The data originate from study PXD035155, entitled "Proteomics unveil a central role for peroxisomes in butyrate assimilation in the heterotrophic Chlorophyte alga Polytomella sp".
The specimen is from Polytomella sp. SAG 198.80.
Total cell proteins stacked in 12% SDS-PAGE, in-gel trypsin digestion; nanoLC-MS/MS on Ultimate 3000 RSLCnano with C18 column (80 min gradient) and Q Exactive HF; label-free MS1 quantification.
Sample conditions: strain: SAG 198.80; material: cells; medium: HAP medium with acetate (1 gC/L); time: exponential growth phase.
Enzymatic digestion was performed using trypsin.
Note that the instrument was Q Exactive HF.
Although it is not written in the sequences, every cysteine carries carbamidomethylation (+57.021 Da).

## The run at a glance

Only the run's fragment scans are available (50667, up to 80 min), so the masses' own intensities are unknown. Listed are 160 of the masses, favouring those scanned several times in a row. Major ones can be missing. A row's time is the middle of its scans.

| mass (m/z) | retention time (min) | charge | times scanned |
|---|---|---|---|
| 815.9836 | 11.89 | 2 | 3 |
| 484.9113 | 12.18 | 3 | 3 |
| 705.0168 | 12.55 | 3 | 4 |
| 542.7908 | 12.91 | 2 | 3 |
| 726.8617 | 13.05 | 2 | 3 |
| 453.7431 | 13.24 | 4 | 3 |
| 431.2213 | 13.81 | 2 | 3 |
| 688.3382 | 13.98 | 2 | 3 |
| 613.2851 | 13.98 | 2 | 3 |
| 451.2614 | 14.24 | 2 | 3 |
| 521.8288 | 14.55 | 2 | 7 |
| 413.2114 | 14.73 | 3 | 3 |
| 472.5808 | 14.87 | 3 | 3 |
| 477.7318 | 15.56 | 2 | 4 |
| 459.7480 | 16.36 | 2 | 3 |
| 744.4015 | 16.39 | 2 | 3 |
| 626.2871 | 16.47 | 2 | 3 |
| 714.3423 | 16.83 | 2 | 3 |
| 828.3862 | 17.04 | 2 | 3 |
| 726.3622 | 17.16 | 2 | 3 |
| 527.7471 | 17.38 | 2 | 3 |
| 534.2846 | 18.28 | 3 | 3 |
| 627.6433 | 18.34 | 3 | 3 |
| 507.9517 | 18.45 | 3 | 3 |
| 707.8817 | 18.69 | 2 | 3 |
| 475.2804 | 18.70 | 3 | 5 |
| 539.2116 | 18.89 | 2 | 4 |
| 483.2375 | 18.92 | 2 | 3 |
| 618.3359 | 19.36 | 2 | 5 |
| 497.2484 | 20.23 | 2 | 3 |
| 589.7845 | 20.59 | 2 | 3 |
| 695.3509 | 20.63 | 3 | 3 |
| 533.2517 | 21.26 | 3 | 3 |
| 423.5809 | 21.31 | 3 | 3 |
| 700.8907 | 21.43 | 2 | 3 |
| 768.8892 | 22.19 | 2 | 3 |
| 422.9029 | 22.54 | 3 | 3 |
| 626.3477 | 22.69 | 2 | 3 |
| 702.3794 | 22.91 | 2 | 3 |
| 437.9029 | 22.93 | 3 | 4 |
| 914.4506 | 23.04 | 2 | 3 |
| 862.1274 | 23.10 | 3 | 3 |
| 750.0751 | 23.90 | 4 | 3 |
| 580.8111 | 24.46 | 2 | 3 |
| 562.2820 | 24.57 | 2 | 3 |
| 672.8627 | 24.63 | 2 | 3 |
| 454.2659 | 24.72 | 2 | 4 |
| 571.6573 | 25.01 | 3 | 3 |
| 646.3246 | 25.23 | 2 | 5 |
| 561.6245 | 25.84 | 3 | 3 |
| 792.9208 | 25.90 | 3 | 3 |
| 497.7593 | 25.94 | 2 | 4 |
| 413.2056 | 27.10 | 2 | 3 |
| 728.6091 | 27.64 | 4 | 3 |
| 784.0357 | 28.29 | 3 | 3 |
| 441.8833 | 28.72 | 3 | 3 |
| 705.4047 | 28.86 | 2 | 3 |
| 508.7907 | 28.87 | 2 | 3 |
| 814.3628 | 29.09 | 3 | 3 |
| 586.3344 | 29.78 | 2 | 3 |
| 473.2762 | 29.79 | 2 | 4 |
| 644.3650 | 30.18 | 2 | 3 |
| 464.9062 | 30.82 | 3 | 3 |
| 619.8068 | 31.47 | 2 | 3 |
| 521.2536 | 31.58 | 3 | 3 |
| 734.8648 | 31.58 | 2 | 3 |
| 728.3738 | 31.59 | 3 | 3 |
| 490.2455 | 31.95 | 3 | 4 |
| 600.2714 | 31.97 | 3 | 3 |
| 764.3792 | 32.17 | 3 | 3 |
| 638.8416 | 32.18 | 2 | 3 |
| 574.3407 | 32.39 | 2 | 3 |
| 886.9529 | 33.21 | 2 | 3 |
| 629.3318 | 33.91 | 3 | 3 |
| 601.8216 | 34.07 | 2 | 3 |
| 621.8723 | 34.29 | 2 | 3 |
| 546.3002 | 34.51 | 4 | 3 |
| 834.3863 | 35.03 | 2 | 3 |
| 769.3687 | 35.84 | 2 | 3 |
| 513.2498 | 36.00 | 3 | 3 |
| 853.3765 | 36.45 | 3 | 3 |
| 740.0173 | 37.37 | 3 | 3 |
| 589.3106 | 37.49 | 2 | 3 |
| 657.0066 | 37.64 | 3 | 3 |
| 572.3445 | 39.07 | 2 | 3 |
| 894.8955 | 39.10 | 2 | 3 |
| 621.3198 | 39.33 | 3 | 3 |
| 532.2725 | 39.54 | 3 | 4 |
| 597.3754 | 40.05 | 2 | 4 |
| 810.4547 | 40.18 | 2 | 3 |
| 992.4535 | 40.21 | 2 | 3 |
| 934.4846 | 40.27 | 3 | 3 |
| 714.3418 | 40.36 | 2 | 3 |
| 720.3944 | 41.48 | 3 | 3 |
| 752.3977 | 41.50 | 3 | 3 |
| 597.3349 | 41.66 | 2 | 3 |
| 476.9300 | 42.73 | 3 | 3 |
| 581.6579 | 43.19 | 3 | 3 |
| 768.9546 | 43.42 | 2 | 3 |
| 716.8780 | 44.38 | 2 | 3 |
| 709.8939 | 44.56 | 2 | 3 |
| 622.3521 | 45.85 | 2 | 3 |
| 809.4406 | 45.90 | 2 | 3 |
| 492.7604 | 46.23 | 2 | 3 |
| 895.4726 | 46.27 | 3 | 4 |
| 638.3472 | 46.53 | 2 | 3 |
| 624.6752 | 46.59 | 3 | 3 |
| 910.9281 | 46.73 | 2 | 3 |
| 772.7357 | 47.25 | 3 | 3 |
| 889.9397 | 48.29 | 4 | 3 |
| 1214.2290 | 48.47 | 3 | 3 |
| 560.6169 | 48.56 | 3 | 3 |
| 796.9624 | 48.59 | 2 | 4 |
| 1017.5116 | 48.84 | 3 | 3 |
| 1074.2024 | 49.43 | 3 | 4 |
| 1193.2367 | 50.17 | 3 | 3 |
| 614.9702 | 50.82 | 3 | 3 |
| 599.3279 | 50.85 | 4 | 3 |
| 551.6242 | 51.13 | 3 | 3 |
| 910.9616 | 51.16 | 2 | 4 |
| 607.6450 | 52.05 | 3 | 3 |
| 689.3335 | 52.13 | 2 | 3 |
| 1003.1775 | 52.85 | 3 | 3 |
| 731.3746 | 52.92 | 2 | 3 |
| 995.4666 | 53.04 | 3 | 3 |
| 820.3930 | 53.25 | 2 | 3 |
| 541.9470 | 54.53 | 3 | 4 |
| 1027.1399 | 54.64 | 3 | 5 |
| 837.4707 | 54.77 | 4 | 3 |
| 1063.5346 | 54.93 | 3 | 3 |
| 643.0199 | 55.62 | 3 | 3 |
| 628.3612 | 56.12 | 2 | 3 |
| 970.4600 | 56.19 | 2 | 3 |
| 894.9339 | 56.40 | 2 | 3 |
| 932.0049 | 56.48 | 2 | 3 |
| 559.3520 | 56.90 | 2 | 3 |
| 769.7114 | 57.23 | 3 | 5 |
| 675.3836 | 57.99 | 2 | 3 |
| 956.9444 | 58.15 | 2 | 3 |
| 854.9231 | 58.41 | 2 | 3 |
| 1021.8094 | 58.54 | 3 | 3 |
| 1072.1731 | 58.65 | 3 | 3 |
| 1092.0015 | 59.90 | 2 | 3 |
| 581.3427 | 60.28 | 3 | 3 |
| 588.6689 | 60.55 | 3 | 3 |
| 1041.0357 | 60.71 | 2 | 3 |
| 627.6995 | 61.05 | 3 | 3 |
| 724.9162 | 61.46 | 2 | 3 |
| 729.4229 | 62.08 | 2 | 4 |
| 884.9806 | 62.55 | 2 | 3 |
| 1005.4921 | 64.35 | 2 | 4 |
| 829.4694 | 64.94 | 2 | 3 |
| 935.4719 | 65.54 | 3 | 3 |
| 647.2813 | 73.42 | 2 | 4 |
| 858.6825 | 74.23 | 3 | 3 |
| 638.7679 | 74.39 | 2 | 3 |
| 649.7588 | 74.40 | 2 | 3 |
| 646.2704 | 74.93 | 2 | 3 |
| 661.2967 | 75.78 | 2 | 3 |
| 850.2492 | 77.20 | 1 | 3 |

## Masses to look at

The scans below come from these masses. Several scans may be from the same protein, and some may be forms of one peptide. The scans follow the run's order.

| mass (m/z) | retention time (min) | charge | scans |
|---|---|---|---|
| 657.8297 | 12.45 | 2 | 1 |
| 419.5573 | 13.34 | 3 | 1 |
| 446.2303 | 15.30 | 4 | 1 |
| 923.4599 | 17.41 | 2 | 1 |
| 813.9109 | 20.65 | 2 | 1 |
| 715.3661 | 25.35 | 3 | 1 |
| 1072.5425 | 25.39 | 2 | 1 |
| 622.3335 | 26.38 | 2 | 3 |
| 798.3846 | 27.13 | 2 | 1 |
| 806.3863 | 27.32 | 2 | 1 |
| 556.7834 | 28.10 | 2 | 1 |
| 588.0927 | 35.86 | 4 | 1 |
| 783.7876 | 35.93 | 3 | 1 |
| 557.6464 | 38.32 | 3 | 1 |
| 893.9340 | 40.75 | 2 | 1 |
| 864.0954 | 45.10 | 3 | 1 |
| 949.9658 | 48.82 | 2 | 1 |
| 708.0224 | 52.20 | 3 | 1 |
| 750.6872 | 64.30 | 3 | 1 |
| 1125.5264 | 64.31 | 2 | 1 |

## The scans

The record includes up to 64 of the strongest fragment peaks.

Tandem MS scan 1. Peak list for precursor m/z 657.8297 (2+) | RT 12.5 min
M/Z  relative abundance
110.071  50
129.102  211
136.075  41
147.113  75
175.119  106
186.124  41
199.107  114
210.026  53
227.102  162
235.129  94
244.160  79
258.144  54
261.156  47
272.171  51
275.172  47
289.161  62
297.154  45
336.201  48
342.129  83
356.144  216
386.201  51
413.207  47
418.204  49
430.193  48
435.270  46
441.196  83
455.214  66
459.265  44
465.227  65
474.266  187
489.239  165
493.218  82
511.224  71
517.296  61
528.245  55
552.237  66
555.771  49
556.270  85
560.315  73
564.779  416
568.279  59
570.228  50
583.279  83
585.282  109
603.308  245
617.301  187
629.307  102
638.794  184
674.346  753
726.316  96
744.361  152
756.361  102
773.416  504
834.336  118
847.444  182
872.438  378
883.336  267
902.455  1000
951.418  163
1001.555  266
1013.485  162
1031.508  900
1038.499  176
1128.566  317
Best candidate: VSPEEVAEAQQK
Estimated confidence: 99%
Alternatives: nothing close
Protein: asparagine--tRNA ligase (PPAR00522_LOCUS4072, A0A7S0US18, Polytomella parva)
Assigned peaks:
129.102  y1-H2O
147.113  y1
199.107  internal PE-CO
227.102  internal PE
258.144  y2-NH3
275.172  y2
356.144  internal PEE
386.201  y3-NH3
413.207  b4
455.214  internal PEEV
474.266  y4
555.771  y10-H2O++
556.270  y10-NH3++
564.779  y10++
603.308  y5
674.346  y6
773.416  y7
902.455  y8
1013.485  y9-H2O
1031.508  y9
1128.566  y10

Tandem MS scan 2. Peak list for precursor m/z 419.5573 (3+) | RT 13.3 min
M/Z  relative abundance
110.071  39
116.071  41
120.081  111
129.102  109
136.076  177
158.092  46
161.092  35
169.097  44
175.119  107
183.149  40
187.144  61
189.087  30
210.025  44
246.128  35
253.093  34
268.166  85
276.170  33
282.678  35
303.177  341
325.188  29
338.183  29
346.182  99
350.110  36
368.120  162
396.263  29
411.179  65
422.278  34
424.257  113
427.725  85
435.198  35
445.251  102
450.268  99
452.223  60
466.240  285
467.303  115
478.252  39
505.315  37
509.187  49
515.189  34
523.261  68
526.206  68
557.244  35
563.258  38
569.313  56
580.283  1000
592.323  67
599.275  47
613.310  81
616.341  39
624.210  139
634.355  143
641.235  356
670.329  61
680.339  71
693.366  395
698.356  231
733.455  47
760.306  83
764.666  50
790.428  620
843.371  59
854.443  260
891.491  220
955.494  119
Best candidate: STITGVEM(+15.99)FKK
Estimated confidence: 99%
Alternatives: nothing close
Protein: Elongation factor Tu (PPAR00522_LOCUS2079, A0A7S0UPJ5, Polytomella parva)
Assigned peaks:
120.081  Imm-F
129.102  y1-H2O
161.092  a2
189.087  b2
422.278  y3
427.725  y7++
478.252  y8++
505.315  y4-CH4SO
569.313  y4
634.355  y5-CH4SO
680.339  y5-H2O
698.356  y5
854.443  y7
891.491  y8-CH4SO
955.494  y8

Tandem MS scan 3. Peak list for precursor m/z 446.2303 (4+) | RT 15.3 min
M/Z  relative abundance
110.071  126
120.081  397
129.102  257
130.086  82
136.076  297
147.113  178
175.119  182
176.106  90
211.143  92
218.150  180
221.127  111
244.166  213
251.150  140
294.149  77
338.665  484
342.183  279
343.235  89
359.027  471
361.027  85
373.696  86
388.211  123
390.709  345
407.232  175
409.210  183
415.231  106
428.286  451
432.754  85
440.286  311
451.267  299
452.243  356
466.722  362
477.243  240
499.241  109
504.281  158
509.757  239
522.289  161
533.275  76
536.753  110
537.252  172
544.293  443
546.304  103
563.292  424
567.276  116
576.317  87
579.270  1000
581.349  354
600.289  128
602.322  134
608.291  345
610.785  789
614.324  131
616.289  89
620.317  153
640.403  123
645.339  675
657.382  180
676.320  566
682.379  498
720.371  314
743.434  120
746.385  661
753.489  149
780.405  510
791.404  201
Best candidate: IHHVGLCDASTYPIAK
Estimated confidence: 99%
Alternatives: nothing close
Protein: asparagine--tRNA ligase (PPAR00522_LOCUS4072, A0A7S0US18, Polytomella parva)
Assigned peaks:
110.071  Imm-H
129.102  y1-H2O
130.086  y1-NH3
136.076  Imm-Y
147.113  y1
218.150  y2
251.150  b2
388.211  b3
409.210  b7++
428.286  y4
466.722  b8++
536.753  b10-H2O++
544.293  b5
657.382  b6

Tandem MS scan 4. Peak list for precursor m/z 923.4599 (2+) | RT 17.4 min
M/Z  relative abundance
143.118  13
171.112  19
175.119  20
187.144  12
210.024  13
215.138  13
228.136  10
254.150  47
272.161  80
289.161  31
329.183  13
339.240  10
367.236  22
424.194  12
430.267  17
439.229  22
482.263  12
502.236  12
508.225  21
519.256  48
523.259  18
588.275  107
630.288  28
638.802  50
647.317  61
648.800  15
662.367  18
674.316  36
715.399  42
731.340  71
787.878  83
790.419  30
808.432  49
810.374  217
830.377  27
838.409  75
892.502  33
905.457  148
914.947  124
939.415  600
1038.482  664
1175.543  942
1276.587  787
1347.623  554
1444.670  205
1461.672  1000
Best candidate: GITINATHVEYQTENR
Estimated confidence: 99%
Alternatives: nothing close
Protein: Elongation factor Tu (PPAR00522_LOCUS2079, A0A7S0UPJ5, Polytomella parva)
Assigned peaks:
143.118  a2
171.112  b2
175.119  y1
187.144  internal IT-CO
215.138  internal IT
228.136  internal IN
254.150  b3-H2O
272.161  b3
289.161  y2
329.183  internal TIN
367.236  b4-H2O
424.194  internal NATH
482.263  b5-NH3
519.256  y4
588.275  y9++
630.288  y5-NH3
638.802  y10++
647.317  y5
674.316  y11++
731.340  y12++
787.878  y13++
790.419  b8-H2O
808.432  b8
810.374  y6
838.409  y14++
914.947  p-NH3++
939.415  y7
1038.482  y8
1175.543  y9
1276.587  y10
1347.623  y11
1461.672  y12

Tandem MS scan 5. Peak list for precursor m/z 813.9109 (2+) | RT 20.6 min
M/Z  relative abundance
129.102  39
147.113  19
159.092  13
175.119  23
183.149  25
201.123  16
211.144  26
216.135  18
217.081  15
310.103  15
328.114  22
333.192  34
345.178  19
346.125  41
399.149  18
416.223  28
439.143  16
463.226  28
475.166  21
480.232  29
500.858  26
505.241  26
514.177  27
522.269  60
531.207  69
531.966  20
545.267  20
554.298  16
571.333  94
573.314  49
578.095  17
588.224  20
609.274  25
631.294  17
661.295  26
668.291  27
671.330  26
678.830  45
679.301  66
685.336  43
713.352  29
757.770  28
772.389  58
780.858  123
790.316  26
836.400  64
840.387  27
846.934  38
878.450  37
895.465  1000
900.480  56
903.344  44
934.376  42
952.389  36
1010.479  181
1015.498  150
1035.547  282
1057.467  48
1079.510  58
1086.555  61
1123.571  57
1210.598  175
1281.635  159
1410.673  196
Best candidate: SKEASIDPIYPYSR via the M+1 peak
Estimated confidence: 99%
Alternatives: nothing close
Protein: asparagine--tRNA ligase (PPAR00522_LOCUS4072, A0A7S0US18, Polytomella parva)
Assigned peaks:
175.119  y1
183.149  internal PI-CO
201.123  internal SI
211.144  internal PI
216.135  b2
345.178  b3
505.241  y4-NH3
522.269  y4
668.291  y5-NH3
685.336  y5
713.352  b7-H2O
878.450  y7-NH3
895.465  y7
1010.479  y8
1086.555  b10-H2O
1123.571  y9
1210.598  y10
1281.635  y11
1410.673  y12

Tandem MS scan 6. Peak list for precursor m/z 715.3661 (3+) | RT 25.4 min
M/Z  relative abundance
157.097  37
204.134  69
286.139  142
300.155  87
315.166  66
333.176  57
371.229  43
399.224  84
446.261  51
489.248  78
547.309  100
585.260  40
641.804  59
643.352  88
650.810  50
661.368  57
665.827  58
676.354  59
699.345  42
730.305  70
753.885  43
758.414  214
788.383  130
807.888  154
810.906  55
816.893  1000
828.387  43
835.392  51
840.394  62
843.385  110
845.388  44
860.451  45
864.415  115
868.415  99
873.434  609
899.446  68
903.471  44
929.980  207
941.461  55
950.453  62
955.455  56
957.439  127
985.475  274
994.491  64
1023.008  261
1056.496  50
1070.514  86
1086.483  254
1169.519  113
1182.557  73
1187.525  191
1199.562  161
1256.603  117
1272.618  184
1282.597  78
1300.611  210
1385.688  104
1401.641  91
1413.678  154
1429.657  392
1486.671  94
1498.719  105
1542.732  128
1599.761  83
Best candidate: VGELIGGSQREDNLETLEGK
Estimated confidence: 99%
Alternatives: nothing close
Protein: asparagine--tRNA ligase (PPAR00522_LOCUS4072, A0A7S0US18, Polytomella parva)
Assigned peaks:
157.097  b2
204.134  y2
286.139  b3
300.155  internal GEL
315.166  y3-H2O
333.176  y3
371.229  a4
399.224  b4
446.261  y4
547.309  y5
676.354  y6
788.383  y14++
807.888  y15-H2O++
816.893  y15++
873.434  y16++
903.471  y8
929.980  y17++
994.491  y18++
1023.008  y19++

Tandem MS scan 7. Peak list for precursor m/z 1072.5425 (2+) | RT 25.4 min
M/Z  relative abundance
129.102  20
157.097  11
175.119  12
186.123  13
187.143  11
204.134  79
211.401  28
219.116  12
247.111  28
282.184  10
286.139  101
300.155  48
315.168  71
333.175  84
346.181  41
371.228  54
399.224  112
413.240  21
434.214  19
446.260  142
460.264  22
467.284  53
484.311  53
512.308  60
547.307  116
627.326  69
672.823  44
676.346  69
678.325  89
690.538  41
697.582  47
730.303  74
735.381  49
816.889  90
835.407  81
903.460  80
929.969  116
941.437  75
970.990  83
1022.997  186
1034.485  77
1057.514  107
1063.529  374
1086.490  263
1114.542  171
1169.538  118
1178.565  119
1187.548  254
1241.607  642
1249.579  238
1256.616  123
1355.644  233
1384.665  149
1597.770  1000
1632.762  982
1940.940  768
The same neutral mass as scan 6, in a different charge state and at about the same time. The peaks in common include scan 6's y2, y3, y4, y5, y6, y15++, y17++ and y19++.
Best candidate: VGELIGGSQREDNLETLEGK
Estimated confidence: 99%
Alternatives: nothing close
Protein: asparagine--tRNA ligase (PPAR00522_LOCUS4072, A0A7S0US18, Polytomella parva)
Assigned peaks:
129.102  a2
157.097  b2
186.123  y2-H2O
204.134  y2
286.139  b3
300.155  internal GEL
315.168  y3-H2O
333.175  y3
371.228  a4
399.224  b4
413.240  internal GELI
446.260  y4
484.311  a5
512.308  b5
547.307  y5
676.346  y6
678.325  b13++
816.889  y15++
929.969  y17++
970.990  b18++
1022.997  y19++
1063.529  p-H2O++
1241.607  b12
1355.644  b13
1597.770  b15
1632.762  y15
1940.940  b18

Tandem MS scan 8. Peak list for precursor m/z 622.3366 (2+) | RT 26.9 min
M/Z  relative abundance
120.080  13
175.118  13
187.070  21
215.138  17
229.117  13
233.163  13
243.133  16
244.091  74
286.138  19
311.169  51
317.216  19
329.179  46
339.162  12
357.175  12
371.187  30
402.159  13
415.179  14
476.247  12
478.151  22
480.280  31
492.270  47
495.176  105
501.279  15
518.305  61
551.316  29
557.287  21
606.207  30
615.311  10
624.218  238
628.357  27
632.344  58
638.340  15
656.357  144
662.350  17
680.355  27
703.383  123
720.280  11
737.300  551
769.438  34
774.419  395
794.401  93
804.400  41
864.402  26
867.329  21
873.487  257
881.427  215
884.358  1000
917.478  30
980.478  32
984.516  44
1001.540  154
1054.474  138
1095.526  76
Best candidate: LEQVAANPFVR
Estimated confidence: 99%
Alternatives: nothing close
Protein: asparagine--tRNA ligase (PPAR00522_LOCUS4072, A0A7S0US18, Polytomella parva)
Assigned peaks:
120.080  Imm-F
175.118  y1
215.138  a2
243.133  b2
371.187  b3
501.279  y9++
518.305  y4
557.287  y10-NH3++
615.311  y5-NH3
632.344  y5
703.383  y6
774.419  y7
873.487  y8
984.516  y9-NH3
1001.540  y9
Further peaks fit a co-eluting peptide: ADGLFLECCR, charge 2, m/z 620.77; its peaks: b2 187.070, b3 244.091, b4 357.175, y3 495.176, y4 624.218, y5 737.300, y8 1054.474

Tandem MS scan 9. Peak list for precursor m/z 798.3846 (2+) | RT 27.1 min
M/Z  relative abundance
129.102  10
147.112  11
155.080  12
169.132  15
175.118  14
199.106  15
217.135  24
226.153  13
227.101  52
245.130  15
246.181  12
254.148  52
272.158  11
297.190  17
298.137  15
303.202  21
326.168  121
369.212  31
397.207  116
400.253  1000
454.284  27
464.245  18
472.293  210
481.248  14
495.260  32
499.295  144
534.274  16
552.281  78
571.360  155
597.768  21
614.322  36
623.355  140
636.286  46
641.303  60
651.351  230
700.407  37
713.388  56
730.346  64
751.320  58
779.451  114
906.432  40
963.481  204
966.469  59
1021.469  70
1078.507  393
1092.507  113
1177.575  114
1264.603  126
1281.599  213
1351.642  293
Best candidate: LMSSVDSYVDVPQR
Estimated confidence: 99%
Alternatives: nothing close
Protein: Elongation factor Tu (PPAR00522_LOCUS2079, A0A7S0UPJ5, Polytomella parva)
Assigned peaks:
175.118  y1
217.135  a2
245.130  b2
499.295  y4
614.322  y5
713.388  y6
963.481  y8
1078.507  y9
1177.575  y10
1264.603  y11
1351.642  y12

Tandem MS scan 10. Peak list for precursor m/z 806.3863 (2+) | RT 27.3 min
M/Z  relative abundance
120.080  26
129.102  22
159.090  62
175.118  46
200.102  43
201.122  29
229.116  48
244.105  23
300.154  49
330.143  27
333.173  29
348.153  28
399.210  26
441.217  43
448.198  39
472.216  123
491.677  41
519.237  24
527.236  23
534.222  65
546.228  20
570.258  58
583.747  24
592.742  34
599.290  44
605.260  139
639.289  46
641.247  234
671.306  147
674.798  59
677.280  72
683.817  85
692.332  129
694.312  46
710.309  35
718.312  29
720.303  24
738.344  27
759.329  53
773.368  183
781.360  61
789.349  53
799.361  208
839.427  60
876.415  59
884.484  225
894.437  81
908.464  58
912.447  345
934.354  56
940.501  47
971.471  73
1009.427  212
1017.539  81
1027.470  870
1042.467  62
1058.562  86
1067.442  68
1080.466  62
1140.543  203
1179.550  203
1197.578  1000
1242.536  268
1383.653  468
Best candidate: VEWGIDLQTEHER
Estimated confidence: 99%
Alternatives: nothing close
Protein: asparagine--tRNA ligase (PPAR00522_LOCUS4072, A0A7S0US18, Polytomella parva)
Assigned peaks:
159.090  Imm-W
175.118  y1
201.122  a2
229.116  b2
244.105  internal WG
441.217  y3
472.216  b4
570.258  y4
599.290  y10++
671.306  y5
683.817  y11-NH3++
692.332  y11++
781.360  y6-H2O
799.361  y6
894.437  y7-H2O
912.447  y7
1027.470  y8
1140.543  y9
1197.578  y10
1383.653  y11

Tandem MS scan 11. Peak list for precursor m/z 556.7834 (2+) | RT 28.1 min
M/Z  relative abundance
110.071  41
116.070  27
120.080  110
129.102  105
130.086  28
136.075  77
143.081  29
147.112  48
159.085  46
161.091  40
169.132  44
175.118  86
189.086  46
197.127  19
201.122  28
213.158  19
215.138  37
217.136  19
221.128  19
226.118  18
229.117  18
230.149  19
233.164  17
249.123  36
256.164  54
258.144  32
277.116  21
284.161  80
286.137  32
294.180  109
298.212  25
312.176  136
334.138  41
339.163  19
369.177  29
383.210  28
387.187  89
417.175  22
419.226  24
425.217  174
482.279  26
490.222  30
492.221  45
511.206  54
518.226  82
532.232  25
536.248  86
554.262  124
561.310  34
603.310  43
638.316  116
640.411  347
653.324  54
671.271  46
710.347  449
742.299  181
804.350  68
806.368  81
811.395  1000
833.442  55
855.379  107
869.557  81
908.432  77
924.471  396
Relative to scan 2, this peptide measures about 144.10 Da lighter. Shared peaks include that scan's b2. Moved by the same mass: scan 2's y4 to 425.217 (y3 here), y5 to 554.262 (y4 here), y7 to 710.347 (y6 here), y8 to 811.395 (y7 here).
Best candidate: STITGVEMFK
Estimated confidence: 99%
Alternatives: nothing close
Protein: Elongation factor Tu (PPAR00522_LOCUS2079, A0A7S0UPJ5, Polytomella parva)
Assigned peaks:
120.080  Imm-F
129.102  y1-H2O
130.086  y1-NH3
147.112  y1
161.091  a2
189.086  b2
197.127  internal TI-H2O
201.122  internal VE-CO
215.138  internal TI
229.117  internal VE
258.144  internal TGV
284.161  b3-H2O
286.137  internal GVE
294.180  y2
387.187  internal TGVE
417.175  internal GVEM
425.217  y3
536.248  y4-H2O
554.262  y4
653.324  y5
710.347  y6
811.395  y7
924.471  y8

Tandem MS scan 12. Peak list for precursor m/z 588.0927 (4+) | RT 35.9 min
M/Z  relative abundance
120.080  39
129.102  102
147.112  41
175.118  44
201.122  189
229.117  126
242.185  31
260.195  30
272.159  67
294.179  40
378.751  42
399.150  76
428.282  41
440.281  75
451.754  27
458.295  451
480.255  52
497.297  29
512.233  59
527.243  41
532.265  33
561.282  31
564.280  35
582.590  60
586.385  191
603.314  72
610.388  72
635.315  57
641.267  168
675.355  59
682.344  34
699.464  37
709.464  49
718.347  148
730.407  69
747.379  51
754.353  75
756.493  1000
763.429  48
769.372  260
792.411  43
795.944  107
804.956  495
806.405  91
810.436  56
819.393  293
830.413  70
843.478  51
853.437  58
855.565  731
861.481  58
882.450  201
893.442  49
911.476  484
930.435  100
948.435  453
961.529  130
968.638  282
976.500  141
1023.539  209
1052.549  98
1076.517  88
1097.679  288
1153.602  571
Best candidate: VETGIIKPGEDIEIVGLKPTIK
Estimated confidence: 99%
Alternatives: nothing close
Protein: Elongation factor Tu (PPAR00522_LOCUS2079, A0A7S0UPJ5, Polytomella parva)
Assigned peaks:
129.102  y1-H2O
147.112  y1
201.122  a2
229.117  b2
242.185  y2-H2O
260.195  y2
272.159  internal TGI
378.751  y7++
399.150  internal PGED
428.282  y8++
440.281  y4-H2O
458.295  y4
512.233  internal PGEDI
561.282  b11-H2O++
586.385  y5
682.344  b13-H2O++
699.464  y6
756.493  y7
795.944  y15-H2O++
804.956  y15++
855.565  y8
968.638  y9
1097.679  y10

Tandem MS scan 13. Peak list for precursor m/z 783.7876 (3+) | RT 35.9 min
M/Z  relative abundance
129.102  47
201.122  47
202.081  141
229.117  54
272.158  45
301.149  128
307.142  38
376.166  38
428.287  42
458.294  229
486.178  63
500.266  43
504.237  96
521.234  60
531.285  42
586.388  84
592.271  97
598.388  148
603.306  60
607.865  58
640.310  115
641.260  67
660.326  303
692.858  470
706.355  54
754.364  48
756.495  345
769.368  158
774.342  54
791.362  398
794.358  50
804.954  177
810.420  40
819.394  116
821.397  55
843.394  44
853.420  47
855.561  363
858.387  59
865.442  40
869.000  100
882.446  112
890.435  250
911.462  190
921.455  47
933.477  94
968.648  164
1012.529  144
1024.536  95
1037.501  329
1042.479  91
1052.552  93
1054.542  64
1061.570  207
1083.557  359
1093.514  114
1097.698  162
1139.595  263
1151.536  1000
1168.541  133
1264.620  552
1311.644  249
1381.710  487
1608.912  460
The same neutral mass as scan 12, at another charge and at about the same time. The peaks in common include that scan's y4, y5, y7, y8, y8++, y9, y10 and y15++.
Best candidate: VETGIIKPGEDIEIVGLKPTIK
Estimated confidence: 99%
Alternatives: nothing close
Protein: Elongation factor Tu (PPAR00522_LOCUS2079, A0A7S0UPJ5, Polytomella parva)
Assigned peaks:
129.102  y1-H2O
201.122  a2
229.117  b2
272.158  internal TGI
428.287  y8++
458.294  y4
500.266  b5
586.388  y5
756.495  y7
804.954  y15++
855.561  y8
869.000  y16++
968.648  y9
1097.698  y10
1139.595  b11
1381.710  b13
1608.912  y15

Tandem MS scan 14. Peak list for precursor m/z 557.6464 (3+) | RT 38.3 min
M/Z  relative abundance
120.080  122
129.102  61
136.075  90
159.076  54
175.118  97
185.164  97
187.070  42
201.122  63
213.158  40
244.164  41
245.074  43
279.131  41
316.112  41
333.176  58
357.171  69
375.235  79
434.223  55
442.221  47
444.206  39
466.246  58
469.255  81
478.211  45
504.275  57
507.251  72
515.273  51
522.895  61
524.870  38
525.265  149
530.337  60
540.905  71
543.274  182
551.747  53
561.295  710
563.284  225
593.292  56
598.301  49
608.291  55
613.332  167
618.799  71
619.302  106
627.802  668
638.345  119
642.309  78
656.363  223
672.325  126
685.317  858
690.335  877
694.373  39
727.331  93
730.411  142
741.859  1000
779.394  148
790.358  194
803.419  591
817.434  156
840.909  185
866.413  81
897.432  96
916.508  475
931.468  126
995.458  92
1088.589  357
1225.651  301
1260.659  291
Best candidate: LVPTGTSVLIEGELSR
Estimated confidence: 99%
Alternatives: nothing close
Protein: asparagine--tRNA ligase (PPAR00522_LOCUS4072, A0A7S0US18, Polytomella parva)
Assigned peaks:
175.118  y1
185.164  a2
213.158  b2
316.112  internal EGE
375.235  y3
444.206  internal PTGTS
504.275  y4
543.274  internal PTGTSV
561.295  y5
638.345  b7-H2O
656.363  b7
672.325  y6-H2O
690.335  y6
803.419  y7
916.508  y8
1260.659  y12

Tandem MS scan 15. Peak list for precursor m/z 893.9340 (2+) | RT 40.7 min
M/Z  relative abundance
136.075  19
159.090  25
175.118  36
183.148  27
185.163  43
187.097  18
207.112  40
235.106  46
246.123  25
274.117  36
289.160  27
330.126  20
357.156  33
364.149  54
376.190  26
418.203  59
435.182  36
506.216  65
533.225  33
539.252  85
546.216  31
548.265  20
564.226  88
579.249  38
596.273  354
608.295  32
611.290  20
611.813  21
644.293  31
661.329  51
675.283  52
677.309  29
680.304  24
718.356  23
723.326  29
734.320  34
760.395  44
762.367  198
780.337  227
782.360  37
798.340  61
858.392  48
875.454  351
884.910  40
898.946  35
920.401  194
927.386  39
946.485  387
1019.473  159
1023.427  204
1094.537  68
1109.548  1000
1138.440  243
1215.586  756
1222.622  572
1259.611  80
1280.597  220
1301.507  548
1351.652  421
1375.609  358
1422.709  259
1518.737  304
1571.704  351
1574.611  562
Best candidate: SFEAEIYALTKDEGGR via the M+1 peak
Estimated confidence: 99%
Alternatives: nothing close
Protein: Elongation factor Tu (PPAR00522_LOCUS2079, A0A7S0UPJ5, Polytomella parva)
Assigned peaks:
136.075  Imm-Y
175.118  y1
207.112  a2
235.106  b2
289.160  y3
330.126  internal EAE
364.149  b3
418.203  y4
435.182  b4
533.225  y5
546.216  b5-H2O
564.226  b5
611.813  y11++
644.293  y6-NH3
661.329  y6
677.309  b6
762.367  y7
875.454  y8
884.910  p-NH3++
946.485  y9
1109.548  y10
1222.622  y11
1351.652  b12-NH3
1422.709  y13

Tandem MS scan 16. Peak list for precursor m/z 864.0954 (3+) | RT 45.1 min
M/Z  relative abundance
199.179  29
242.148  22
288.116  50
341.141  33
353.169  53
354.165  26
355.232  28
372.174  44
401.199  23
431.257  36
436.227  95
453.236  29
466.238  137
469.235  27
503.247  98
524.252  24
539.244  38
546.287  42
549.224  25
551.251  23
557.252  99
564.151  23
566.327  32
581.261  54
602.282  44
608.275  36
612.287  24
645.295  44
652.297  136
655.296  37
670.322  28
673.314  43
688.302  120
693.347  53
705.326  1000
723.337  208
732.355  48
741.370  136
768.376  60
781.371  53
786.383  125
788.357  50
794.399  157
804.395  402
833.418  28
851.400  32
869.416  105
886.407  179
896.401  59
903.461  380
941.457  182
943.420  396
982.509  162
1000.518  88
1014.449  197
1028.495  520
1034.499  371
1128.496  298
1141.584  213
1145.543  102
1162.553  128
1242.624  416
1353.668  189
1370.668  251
Best candidate: TADISGQITLPETTQMVVPGDNFR
Estimated confidence: 99%
Alternatives: nothing close
Protein: Elongation factor Tu (PPAR00522_LOCUS2079, A0A7S0UPJ5, Polytomella parva)
Assigned peaks:
242.148  internal QI
288.116  b3
353.169  y6++
401.199  b4
436.227  y3
551.251  y4
557.252  internal PETTQ
608.275  y5
655.296  b7-H2O
673.314  b7
688.302  y6-NH3
705.326  y6
768.376  b8-H2O
786.383  y7-H2O
804.395  y7
869.416  b9-H2O
903.461  y8
982.509  b10-H2O
1000.518  b10
1034.499  y9
1145.543  y10-NH3
1162.553  y10
Further peaks fit a co-eluting peptide: ELEMVWCCNELNAGYAADGYAR, charge 3, m/z 864.70; its peaks: b3 372.174, y4 466.238, y5 581.261, b5 602.282, y6 652.297, y7 723.337, b6 788.357, y9 943.420, y10 1014.449, y11 1128.496

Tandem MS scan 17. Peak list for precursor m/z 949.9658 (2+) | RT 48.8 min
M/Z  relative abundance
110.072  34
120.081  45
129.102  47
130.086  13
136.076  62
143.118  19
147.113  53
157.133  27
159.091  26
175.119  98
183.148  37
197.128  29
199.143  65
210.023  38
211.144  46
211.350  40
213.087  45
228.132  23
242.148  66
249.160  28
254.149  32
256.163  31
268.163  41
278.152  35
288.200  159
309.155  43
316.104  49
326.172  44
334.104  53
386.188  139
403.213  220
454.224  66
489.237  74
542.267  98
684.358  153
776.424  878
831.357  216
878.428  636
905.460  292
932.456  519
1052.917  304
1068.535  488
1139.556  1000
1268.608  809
Best candidate: AIGM(+15.99)ELEAYEPYLDLR
Estimated confidence: 99%
Alternatives: nothing close
Protein: asparagine--tRNA ligase (PPAR00522_LOCUS4072, A0A7S0US18, Polytomella parva)
Assigned peaks:
136.076  Imm-Y
157.133  a2
175.119  y1
242.148  b3
288.200  y2
334.104  internal GM(+15.99)E
454.224  b5-CH4SO
776.424  y6
905.460  y7
1068.535  y8
1139.556  y9
1268.608  y10

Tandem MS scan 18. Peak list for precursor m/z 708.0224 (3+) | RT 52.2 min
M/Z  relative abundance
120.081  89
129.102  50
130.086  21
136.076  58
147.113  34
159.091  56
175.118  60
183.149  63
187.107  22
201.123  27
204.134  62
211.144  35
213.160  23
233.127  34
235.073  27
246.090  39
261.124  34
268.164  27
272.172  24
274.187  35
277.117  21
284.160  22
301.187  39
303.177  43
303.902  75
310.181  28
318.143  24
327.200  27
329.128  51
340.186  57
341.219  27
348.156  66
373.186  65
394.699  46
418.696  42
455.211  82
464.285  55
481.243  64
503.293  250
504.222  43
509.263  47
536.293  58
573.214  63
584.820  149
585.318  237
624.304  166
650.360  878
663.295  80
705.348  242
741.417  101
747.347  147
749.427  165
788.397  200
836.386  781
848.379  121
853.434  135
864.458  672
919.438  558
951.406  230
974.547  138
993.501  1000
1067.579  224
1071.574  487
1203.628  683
Best candidate: ATDKPFQMPIEDVFSIAGR
Estimated confidence: 99%
Alternatives: nothing close
Protein: Elongation factor Tu (PPAR00522_LOCUS2079, A0A7S0UPJ5, Polytomella parva)
Assigned peaks:
120.081  Imm-F
175.118  y1
183.149  internal PI-CO
201.123  internal SI
211.144  internal PI
303.177  y3
340.186  internal PIE
373.186  internal PFQ
394.699  b7++
455.211  internal PIED
503.293  y5
650.360  y6
749.427  y7
788.397  b7
864.458  y8
919.438  b8
993.501  y9
1203.628  y11

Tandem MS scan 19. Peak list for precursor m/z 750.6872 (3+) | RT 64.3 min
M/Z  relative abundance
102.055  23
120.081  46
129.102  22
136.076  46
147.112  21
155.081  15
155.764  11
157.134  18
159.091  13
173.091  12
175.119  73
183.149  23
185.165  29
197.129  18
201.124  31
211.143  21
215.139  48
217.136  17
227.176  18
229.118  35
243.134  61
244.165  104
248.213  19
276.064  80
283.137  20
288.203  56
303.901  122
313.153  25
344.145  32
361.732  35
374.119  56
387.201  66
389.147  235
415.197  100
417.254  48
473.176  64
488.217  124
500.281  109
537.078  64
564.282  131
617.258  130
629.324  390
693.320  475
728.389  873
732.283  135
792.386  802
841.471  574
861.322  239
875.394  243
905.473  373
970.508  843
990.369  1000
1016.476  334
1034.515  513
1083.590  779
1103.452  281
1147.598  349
Best candidate: CDIVEDEEILEIVEM(+15.99)EIR
Estimated confidence: 99%
Alternatives: nothing close
Protein: Elongation factor Tu (PPAR00522_LOCUS2079, A0A7S0UPJ5, Polytomella parva)
Assigned peaks:
102.055  Imm-E
175.119  y1
201.124  internal DI-CO
215.139  internal EI-CO
227.176  internal IL
229.118  internal DI
243.134  internal EI
276.064  b2
288.203  y2
344.145  internal VED
374.119  internal EDE
389.147  b3
488.217  b4
500.281  y4-CH4SO
564.282  y4
617.258  b5
629.324  y5-CH4SO
693.320  y5
728.389  y6-CH4SO
732.283  b6
792.386  y6
841.471  y7-CH4SO
861.322  b7
905.473  y7
990.369  b8
1034.515  y8
1103.452  b9
1147.598  y9

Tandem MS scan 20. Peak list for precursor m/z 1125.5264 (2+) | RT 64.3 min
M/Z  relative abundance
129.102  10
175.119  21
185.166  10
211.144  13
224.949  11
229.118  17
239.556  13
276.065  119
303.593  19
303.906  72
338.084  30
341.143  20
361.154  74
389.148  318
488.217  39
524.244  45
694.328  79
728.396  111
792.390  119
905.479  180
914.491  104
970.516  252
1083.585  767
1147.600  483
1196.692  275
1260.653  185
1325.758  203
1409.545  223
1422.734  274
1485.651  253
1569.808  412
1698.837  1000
The same neutral mass as scan 19, in a different charge state and at about the same time. Recurring here: that scan's b2, b3, b4, y1, y6, y7 and y9.
Best candidate: CDIVEDEEILEIVEM(+15.99)EIR
Estimated confidence: 90%
Alternatives: nothing close
Protein: Elongation factor Tu (PPAR00522_LOCUS2079, A0A7S0UPJ5, Polytomella parva)
Assigned peaks:
175.119  y1
276.065  b2
361.154  a3
389.148  b3
488.217  b4
728.396  y6-CH4SO
792.390  y6
905.479  y7
970.516  y8-CH4SO
1147.600  y9
1196.692  y10-CH4SO
1569.808  y13-CH4SO
1698.837  y14-CH4SO

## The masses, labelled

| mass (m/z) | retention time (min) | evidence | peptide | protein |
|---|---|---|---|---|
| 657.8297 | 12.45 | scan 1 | VSPEEVAEAQQK | asparagine--tRNA ligase (A0A7S0US18) |
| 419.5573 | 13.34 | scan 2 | STITGVEM(+15.99)FKK | Elongation factor Tu (A0A7S0UPJ5) |
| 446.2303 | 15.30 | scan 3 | IHHVGLCDASTYPIAK | asparagine--tRNA ligase (A0A7S0US18) |
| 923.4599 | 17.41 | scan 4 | GITINATHVEYQTENR | Elongation factor Tu (A0A7S0UPJ5) |
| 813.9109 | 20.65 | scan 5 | SKEASIDPIYPYSR via the M+1 peak | asparagine--tRNA ligase (A0A7S0US18) |
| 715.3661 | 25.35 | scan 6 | VGELIGGSQREDNLETLEGK | asparagine--tRNA ligase (A0A7S0US18) |
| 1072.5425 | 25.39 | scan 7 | VGELIGGSQREDNLETLEGK | asparagine--tRNA ligase (A0A7S0US18) |
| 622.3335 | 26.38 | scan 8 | LEQVAANPFVR | asparagine--tRNA ligase (A0A7S0US18) |
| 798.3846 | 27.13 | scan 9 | LMSSVDSYVDVPQR | Elongation factor Tu (A0A7S0UPJ5) |
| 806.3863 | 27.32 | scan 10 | VEWGIDLQTEHER | asparagine--tRNA ligase (A0A7S0US18) |
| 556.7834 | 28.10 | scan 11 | STITGVEMFK | Elongation factor Tu (A0A7S0UPJ5) |
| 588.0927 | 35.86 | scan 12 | VETGIIKPGEDIEIVGLKPTIK | Elongation factor Tu (A0A7S0UPJ5) |
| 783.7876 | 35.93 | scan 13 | VETGIIKPGEDIEIVGLKPTIK | Elongation factor Tu (A0A7S0UPJ5) |
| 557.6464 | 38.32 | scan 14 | LVPTGTSVLIEGELSR | asparagine--tRNA ligase (A0A7S0US18) |
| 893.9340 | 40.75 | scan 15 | SFEAEIYALTKDEGGR via the M+1 peak | Elongation factor Tu (A0A7S0UPJ5) |
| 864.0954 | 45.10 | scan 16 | TADISGQITLPETTQMVVPGDNFR | Elongation factor Tu (A0A7S0UPJ5) |
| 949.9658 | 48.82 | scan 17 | AIGM(+15.99)ELEAYEPYLDLR | asparagine--tRNA ligase (A0A7S0US18) |
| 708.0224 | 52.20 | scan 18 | ATDKPFQMPIEDVFSIAGR | Elongation factor Tu (A0A7S0UPJ5) |
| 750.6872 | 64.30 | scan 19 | CDIVEDEEILEIVEM(+15.99)EIR | Elongation factor Tu (A0A7S0UPJ5) |
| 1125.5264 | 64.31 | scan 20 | CDIVEDEEILEIVEM(+15.99)EIR | Elongation factor Tu (A0A7S0UPJ5) |

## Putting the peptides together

- Scans 1, 3, 5, 6, 7, 8, 10, 14 and 17: 8 peptides of asparagine--tRNA ligase (PPAR00522_LOCUS4072, A0A7S0US18, Polytomella parva). These scans cover residues 70-83, 157-172, 188-203, 285-296, 464-474, 499-511, 555-574 and 577-592 of its 634 residues.
- Scans 2, 4, 9, 11, 12, 13, 15, 16, 18, 19 and 20: 9 peptides of Elongation factor Tu (PPAR00522_LOCUS2079, A0A7S0UPJ5, Polytomella parva). These scans cover residues 91-106, 169-186, 225-257, 265-297, 337-352 and 368-391 of its 426 residues.